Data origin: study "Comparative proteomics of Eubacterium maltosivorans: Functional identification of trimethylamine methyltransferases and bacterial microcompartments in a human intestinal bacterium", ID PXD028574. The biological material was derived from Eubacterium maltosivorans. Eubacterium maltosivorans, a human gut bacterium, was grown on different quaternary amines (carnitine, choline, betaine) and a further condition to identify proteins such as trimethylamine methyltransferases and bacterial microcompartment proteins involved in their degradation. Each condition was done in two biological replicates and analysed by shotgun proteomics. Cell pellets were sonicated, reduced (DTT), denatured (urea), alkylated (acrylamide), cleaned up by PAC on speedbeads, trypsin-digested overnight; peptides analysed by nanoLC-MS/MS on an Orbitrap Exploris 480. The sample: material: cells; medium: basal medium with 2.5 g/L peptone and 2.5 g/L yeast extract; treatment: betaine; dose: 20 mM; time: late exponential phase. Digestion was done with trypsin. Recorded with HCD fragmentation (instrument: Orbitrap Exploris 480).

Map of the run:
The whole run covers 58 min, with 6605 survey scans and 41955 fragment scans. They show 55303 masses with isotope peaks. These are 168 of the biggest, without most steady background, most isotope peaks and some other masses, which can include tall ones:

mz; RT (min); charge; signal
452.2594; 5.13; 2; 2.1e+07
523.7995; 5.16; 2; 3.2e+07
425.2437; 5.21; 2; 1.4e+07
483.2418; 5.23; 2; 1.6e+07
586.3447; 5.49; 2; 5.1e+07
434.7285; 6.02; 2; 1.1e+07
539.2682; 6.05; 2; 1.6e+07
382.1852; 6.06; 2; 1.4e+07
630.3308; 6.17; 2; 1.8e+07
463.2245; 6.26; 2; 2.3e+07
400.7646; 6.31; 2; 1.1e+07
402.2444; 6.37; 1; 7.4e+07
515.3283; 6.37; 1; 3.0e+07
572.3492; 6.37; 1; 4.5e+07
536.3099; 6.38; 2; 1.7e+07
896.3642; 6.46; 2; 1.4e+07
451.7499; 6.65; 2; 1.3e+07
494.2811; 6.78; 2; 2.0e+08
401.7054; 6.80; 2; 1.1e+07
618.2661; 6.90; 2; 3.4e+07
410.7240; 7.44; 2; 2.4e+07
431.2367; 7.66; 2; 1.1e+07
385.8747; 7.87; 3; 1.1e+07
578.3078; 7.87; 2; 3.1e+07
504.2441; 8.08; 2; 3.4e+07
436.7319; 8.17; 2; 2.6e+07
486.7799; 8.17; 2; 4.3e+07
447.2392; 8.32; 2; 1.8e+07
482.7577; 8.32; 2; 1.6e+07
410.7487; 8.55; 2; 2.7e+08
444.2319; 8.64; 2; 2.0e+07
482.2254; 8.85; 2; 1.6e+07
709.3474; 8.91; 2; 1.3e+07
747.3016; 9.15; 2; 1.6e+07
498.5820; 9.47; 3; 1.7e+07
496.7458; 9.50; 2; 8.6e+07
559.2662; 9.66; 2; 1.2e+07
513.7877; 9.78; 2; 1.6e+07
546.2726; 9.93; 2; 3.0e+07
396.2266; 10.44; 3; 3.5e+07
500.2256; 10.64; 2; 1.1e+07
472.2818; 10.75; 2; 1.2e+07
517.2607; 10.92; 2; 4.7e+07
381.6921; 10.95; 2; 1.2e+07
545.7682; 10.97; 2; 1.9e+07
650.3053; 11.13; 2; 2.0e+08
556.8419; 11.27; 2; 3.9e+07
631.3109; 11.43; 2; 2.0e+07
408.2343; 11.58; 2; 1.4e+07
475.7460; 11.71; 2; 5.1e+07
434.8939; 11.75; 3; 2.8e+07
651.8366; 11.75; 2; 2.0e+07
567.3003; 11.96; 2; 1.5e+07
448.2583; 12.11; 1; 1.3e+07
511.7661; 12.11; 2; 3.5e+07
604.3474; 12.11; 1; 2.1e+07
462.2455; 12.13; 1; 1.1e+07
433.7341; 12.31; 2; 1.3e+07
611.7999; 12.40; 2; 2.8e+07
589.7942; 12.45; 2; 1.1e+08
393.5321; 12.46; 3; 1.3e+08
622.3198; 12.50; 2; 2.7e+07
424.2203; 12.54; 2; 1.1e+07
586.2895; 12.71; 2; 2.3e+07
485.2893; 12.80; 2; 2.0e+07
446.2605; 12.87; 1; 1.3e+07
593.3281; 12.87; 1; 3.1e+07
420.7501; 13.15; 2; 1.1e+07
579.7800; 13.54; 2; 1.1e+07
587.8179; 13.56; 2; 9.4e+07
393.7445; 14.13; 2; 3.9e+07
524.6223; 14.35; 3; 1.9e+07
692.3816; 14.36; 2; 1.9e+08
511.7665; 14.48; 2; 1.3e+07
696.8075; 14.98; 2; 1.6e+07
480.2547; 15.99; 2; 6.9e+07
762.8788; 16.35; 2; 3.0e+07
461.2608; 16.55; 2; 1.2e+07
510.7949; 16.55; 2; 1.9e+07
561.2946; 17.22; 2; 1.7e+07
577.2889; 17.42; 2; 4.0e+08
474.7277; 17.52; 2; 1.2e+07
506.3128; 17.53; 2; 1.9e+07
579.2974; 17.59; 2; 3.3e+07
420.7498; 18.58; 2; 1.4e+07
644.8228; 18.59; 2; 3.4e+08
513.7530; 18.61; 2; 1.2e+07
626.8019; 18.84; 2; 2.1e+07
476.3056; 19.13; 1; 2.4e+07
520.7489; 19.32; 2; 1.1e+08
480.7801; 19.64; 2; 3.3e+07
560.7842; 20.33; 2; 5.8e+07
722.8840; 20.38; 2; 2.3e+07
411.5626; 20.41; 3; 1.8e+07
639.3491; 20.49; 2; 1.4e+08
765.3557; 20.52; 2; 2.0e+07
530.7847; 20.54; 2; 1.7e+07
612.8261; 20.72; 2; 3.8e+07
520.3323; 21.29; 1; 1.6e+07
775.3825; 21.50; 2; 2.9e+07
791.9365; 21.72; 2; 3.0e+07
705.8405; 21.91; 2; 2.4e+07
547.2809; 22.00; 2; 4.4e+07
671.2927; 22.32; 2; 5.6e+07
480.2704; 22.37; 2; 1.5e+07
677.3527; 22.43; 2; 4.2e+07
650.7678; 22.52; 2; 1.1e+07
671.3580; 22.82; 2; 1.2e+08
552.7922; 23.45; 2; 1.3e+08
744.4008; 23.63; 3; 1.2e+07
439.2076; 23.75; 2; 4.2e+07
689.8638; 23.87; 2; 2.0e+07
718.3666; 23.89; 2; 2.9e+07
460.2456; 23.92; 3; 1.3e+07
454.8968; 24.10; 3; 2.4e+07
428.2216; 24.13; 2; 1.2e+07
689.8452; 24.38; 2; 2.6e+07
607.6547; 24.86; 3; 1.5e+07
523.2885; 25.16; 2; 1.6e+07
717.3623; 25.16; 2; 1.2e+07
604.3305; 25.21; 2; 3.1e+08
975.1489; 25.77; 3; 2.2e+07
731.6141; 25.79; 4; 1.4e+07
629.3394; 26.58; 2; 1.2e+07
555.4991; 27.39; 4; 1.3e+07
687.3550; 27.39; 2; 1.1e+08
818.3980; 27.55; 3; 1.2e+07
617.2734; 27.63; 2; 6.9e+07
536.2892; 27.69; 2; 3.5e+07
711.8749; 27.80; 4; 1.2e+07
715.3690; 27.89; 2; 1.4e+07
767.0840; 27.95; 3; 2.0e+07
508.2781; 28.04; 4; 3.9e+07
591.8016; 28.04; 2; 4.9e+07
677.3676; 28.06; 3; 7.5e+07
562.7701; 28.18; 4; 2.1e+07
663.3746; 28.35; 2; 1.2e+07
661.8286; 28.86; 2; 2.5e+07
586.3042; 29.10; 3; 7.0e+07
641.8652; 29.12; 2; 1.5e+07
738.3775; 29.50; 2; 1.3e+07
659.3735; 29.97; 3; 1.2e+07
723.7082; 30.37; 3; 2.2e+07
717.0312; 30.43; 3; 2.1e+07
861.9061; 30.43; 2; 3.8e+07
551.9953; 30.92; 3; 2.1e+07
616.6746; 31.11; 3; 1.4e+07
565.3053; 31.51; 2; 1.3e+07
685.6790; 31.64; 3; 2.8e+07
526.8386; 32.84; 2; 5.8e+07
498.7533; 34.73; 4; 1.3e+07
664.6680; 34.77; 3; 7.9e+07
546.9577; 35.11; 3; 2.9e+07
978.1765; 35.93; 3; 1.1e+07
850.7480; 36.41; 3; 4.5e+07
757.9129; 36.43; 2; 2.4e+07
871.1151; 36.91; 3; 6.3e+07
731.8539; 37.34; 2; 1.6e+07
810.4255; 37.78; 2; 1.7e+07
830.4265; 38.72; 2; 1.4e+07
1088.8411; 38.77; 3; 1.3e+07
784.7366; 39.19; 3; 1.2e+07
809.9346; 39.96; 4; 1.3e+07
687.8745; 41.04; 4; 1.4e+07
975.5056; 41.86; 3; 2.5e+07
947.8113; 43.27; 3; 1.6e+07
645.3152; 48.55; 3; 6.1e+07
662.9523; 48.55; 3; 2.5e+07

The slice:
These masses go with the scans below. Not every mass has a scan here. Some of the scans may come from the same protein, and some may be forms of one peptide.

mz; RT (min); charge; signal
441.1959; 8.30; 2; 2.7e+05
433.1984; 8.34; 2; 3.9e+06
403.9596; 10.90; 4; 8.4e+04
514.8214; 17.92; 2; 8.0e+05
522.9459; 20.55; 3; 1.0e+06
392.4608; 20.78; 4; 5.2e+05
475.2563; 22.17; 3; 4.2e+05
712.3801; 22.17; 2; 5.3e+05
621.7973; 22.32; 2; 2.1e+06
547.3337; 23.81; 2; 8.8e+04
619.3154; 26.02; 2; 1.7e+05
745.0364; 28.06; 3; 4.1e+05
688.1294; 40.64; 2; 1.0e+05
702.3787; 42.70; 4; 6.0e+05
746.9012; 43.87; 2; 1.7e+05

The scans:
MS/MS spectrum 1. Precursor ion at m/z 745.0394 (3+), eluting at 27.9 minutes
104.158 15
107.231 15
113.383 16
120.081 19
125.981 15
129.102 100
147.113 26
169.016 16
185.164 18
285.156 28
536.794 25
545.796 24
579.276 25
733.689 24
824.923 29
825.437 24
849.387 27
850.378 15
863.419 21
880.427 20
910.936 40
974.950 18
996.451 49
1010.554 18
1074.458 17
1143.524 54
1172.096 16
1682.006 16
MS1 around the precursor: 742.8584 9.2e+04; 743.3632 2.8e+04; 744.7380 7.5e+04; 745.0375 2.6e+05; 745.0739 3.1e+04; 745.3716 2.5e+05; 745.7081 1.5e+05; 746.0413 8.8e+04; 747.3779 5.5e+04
Putative peptide: NGLKTEGYKVFFDEETVEK (fairly confident)
Protein: Trimethylamine methyltransferase (CPZ25_014370, A0A4P9CC87)
Interpreted peaks:
120.081 Imm-F
129.102 y1-H2O
147.113 y1
285.156 b3
536.794 b10-H2O++
545.796 b10++
849.387 y7
863.419 b8
910.936 y15++
996.451 y8
1143.524 y9

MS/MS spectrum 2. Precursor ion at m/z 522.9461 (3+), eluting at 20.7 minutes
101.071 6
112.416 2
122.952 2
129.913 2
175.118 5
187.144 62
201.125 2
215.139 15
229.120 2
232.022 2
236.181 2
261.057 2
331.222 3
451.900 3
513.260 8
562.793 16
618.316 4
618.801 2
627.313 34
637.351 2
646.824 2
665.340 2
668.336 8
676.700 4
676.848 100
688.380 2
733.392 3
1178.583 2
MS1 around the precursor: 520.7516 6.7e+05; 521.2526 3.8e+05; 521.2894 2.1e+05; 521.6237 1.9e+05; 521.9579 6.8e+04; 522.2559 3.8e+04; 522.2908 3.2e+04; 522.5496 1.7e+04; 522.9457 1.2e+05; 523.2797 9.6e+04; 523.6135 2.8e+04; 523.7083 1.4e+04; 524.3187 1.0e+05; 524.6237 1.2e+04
Putative peptide: TIVEVAHEEVERR (confident)
Protein: Trimethylamine methyltransferase (CPZ25_014370, A0A4P9CC87)
Interpreted peaks:
175.118 y1
187.144 a2
201.125 internal VE-CO
215.139 b2
229.120 internal VE
331.222 y2
513.260 y8++
562.793 y9++
618.801 b11++
627.313 y10++
668.336 y11-NH3++
676.848 y11++
688.380 y5
733.392 y12++

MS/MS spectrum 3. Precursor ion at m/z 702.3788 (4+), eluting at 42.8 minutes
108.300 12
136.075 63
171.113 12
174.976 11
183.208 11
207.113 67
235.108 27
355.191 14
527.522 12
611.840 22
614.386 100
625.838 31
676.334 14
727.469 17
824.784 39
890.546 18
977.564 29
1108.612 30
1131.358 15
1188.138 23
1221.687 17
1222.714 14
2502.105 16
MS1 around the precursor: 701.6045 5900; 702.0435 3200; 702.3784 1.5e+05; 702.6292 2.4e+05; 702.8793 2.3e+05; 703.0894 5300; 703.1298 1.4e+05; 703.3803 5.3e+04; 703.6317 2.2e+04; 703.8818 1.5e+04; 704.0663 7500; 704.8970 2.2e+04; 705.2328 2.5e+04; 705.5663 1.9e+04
Putative peptide: AYTPPVLSKEQEEIIMSYLPEKLK (fairly confident)
Protein: Trimethylamine methyltransferase (CPZ25_014370, A0A4P9CC87)
Interpreted peaks:
136.075 Imm-Y
207.113 a2
235.108 b2
614.386 y5
727.469 y6
890.546 y7
977.564 y8
1108.612 y9
1221.687 y10

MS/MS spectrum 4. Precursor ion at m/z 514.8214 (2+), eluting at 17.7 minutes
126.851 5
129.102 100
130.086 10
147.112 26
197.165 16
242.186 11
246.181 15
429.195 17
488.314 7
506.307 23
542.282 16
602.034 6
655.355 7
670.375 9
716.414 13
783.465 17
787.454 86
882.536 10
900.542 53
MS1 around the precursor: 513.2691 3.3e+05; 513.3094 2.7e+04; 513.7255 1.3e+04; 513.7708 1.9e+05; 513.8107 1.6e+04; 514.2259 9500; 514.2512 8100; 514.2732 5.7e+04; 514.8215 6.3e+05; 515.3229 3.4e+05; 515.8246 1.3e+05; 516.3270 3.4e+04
Putative peptide: KLAVEEIVK (confident)
Protein: Trimethylamine methyltransferase (CPZ25_014370, A0A4P9CC87)
Interpreted peaks:
129.102 y1-H2O
130.086 y1-NH3
147.112 y1
242.186 b2
246.181 y2
429.195 internal AVEE
488.314 y4
506.307 p-NH3++
670.375 b6
716.414 y6
783.465 b7
787.454 y7
882.536 b8
900.542 y8

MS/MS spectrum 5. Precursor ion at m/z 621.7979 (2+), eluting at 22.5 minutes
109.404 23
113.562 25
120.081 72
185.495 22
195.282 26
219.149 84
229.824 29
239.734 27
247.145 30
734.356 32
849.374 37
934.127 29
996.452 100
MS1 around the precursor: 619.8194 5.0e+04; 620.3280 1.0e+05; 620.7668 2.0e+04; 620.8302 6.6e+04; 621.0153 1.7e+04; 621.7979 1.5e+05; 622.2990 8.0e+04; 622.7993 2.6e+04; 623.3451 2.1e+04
Putative peptide: VFFDEETVEK (fairly confident)
Protein: Trimethylamine methyltransferase (CPZ25_014370, A0A4P9CC87)
Interpreted peaks:
120.081 Imm-F
219.149 a2
247.145 b2
734.356 y6
849.374 y7
996.452 y8

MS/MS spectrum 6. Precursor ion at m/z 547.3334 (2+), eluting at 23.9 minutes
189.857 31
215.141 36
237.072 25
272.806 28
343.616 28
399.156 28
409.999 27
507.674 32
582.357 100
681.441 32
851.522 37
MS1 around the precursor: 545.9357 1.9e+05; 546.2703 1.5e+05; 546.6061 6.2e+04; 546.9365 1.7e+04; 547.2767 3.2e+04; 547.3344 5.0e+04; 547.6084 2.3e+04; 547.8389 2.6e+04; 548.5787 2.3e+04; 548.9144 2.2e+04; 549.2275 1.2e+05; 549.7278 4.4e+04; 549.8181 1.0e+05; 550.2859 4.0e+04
Putative peptide: EIGIVPPLQK (fairly confident)
Protein: Deoxyribose-phosphate aldolase (deoC, A0A4P9C862)
Interpreted peaks:
215.141 a2
582.357 y5
681.441 y6
851.522 y8

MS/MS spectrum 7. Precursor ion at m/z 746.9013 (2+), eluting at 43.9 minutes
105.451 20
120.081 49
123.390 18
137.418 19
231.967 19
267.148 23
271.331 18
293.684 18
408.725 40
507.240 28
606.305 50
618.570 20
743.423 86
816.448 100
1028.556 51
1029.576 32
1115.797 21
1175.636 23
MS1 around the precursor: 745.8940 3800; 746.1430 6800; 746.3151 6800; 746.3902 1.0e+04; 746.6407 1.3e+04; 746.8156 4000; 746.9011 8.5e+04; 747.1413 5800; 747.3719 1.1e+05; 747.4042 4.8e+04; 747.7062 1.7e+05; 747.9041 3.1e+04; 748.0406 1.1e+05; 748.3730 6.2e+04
Putative peptide: VAFFGLDPNLMIR (fairly confident)
Protein: Glutathione biosynthesis bifunctional protein GshAB (gshAB, A0A4P9CAV5)
Interpreted peaks:
120.081 Imm-F
743.423 y6
1028.556 y9
1175.636 y10

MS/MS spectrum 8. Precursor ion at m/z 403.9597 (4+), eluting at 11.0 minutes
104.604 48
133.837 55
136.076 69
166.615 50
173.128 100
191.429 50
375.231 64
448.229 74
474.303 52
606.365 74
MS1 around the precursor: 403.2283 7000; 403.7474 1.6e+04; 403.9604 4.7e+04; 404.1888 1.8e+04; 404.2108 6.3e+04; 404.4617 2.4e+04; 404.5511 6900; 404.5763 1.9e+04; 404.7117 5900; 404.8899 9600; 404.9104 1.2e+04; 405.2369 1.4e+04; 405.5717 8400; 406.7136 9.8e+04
Putative peptide: YRQPDQDVHVTVR (fairly confident)
Protein: tRNA-specific 2-thiouridylase MnmA (mnmA, A0A4P9C7C0)
Interpreted peaks:
136.076 Imm-Y
375.231 y3
448.229 b3
474.303 y4

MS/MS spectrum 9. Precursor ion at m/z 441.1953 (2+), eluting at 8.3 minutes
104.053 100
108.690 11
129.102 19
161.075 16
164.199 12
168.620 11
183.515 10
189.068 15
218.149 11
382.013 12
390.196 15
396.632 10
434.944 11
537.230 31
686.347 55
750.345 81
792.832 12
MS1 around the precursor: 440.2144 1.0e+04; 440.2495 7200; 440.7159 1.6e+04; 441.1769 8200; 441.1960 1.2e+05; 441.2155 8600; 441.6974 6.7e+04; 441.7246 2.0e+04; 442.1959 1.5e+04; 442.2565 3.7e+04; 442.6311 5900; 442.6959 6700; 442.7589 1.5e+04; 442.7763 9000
Putative peptide: MGGVM(ox)GDAK (confident)
Protein: Trimethylamine methyltransferase (CPZ25_014370, A0A4P9CC87)
Interpreted peaks:
104.053 Imm-M
129.102 y1-H2O
161.075 a2
189.068 b2
218.149 y2
390.196 y4
537.230 y5
686.347 y8-CH4SO
750.345 y8

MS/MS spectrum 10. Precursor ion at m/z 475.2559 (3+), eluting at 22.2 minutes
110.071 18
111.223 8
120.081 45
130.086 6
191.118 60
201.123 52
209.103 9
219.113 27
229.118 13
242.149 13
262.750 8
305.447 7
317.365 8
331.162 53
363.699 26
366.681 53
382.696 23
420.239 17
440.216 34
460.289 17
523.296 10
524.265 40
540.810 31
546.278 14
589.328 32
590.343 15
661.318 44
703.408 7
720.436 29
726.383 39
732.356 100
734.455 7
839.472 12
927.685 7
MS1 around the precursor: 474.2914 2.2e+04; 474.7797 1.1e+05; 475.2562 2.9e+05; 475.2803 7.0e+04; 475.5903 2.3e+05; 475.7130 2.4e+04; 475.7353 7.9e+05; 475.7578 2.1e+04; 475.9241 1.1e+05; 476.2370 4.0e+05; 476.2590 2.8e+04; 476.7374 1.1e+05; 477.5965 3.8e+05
Putative peptide: EDVLQIHEATLR (confident)
Protein: Trimethylamine methyltransferase (CPZ25_014370, A0A4P9CC87)
Interpreted peaks:
110.071 Imm-H
363.699 y6++
420.239 y7++
460.289 y4
540.810 y9++
589.328 y5
590.343 y10++
726.383 y6
839.472 y7

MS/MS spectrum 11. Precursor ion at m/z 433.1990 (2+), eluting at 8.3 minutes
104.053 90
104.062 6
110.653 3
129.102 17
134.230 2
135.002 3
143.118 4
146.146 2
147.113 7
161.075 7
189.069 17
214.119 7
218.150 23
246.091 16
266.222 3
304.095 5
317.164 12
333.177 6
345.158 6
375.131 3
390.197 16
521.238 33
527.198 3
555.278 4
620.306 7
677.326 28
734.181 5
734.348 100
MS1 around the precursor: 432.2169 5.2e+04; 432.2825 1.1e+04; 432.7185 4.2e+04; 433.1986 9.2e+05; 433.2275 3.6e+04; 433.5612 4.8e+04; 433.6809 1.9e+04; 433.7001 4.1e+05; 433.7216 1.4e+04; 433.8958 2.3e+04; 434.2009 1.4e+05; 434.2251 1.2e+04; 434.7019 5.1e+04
Compared with scan 9, this peptide measures about 15.99 Da lighter. Recurring here: scan 9's b2, y2 and y4. Shifted by that mass: that scan's y5 to 521.238, y8 to 734.348.
Putative peptide: MGGVMGDAK (confident)
Protein: Trimethylamine methyltransferase (CPZ25_014370, A0A4P9CC87)
Interpreted peaks:
104.053 Imm-M
129.102 y1-H2O
147.113 y1
161.075 a2
189.069 b2
214.119 internal GGV
218.150 y2
246.091 b3
304.095 internal MGD
317.164 a4
333.177 y3
345.158 b4
375.131 internal MGDA
390.197 y4
521.238 y5
620.306 y6
677.326 y7
734.348 y8

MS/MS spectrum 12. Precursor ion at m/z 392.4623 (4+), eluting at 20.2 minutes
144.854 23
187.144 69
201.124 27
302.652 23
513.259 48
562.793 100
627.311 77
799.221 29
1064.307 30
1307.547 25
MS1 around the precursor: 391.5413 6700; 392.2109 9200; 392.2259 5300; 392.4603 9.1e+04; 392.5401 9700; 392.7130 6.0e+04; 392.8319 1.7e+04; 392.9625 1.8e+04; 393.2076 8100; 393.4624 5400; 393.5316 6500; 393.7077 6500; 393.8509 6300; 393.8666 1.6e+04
Same neutral mass as scan 2, at another charge and at about the same time. Recurring here: that scan's y8++, y9++ and y10++.
Putative peptide: TIVEVAHEEVERR (fairly confident)
Protein: Trimethylamine methyltransferase (CPZ25_014370, A0A4P9CC87)
Interpreted peaks:
187.144 a2
513.259 y8++
562.793 y9++
627.311 y10++

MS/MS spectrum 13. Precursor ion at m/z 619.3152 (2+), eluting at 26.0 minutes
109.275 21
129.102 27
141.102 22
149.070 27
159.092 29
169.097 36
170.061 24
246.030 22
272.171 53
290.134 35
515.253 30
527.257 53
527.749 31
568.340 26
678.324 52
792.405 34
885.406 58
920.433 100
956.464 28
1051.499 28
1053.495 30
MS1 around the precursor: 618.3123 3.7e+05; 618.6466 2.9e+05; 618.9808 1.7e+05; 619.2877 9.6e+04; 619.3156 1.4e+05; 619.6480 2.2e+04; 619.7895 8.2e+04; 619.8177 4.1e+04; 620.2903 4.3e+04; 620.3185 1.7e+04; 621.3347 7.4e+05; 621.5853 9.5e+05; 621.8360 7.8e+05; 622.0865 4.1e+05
Putative peptide: AIPAYDGDFIR (leaning)
Protein: Uroporphyrinogen decarboxylase (URO-D) domain-containing protein (CPZ25_014590, A0A4P9CAK7), if the peptide is right
Interpreted peaks:
527.257 y9++
885.406 y7
956.464 y8
1053.495 y9

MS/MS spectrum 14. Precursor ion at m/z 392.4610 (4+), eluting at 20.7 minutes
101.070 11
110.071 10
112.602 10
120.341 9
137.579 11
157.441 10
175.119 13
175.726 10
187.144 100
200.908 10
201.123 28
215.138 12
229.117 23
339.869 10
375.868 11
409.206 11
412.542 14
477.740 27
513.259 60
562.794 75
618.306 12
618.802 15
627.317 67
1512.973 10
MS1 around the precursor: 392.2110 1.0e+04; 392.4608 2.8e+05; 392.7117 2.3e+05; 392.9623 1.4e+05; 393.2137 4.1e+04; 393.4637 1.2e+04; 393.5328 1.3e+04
Same neutral mass as scan 2, at another charge and at about the same time. Shared peaks include scan 2's b2, b11++, y1, y8++, y9++ and y10++.
Putative peptide: TIVEVAHEEVERR (confident)
Protein: Trimethylamine methyltransferase (CPZ25_014370, A0A4P9CC87)
Interpreted peaks:
110.071 Imm-H
175.119 y1
187.144 a2
201.123 internal VE-CO
215.138 b2
229.117 internal VE
477.740 y7++
513.259 y8++
562.794 y9++
618.306 y10-H2O++
618.802 b11++
627.317 y10++

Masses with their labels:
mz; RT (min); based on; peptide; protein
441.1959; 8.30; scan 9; MGGVM(ox)GDAK; Trimethylamine methyltransferase (A0A4P9CC87)
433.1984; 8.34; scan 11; MGGVMGDAK; Trimethylamine methyltransferase (A0A4P9CC87)
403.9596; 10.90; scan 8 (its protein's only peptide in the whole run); YRQPDQDVHVTVR; mnmA (rests on one peptide)
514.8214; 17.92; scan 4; KLAVEEIVK; Trimethylamine methyltransferase (A0A4P9CC87)
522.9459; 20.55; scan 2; TIVEVAHEEVERR; Trimethylamine methyltransferase (A0A4P9CC87)
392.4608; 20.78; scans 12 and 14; TIVEVAHEEVERR; Trimethylamine methyltransferase (A0A4P9CC87)
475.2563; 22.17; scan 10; EDVLQIHEATLR; Trimethylamine methyltransferase (A0A4P9CC87)
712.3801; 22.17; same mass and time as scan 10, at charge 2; EDVLQIHEATLR; Trimethylamine methyltransferase (A0A4P9CC87)
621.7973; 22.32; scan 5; VFFDEETVEK; Trimethylamine methyltransferase (A0A4P9CC87)
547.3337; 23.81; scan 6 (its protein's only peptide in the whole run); EIGIVPPLQK; deoC (rests on one peptide)
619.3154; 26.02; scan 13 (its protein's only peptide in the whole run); AIPAYDGDFIR (uncertain); Uroporphyrinogen decarboxylase (URO-D) domain-containing protein (A0A4P9CAK7), if the peptide is right (rests on one peptide)
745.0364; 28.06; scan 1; NGLKTEGYKVFFDEETVEK; Trimethylamine methyltransferase (A0A4P9CC87)
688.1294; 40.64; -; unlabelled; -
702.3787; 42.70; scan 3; AYTPPVLSKEQEEIIMSYLPEKLK; Trimethylamine methyltransferase (A0A4P9CC87)
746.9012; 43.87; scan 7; VAFFGLDPNLMIR; gshAB

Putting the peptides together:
- Scans 1, 2, 3, 4, 5, 9, 10, 11, 12 and 14: 7 peptides of Trimethylamine methyltransferase (CPZ25_014370, A0A4P9CC87). These scans cover residues 11-22, 43-61, 316-324, 390-398, 439-451 and 454-477 of its 480 residues.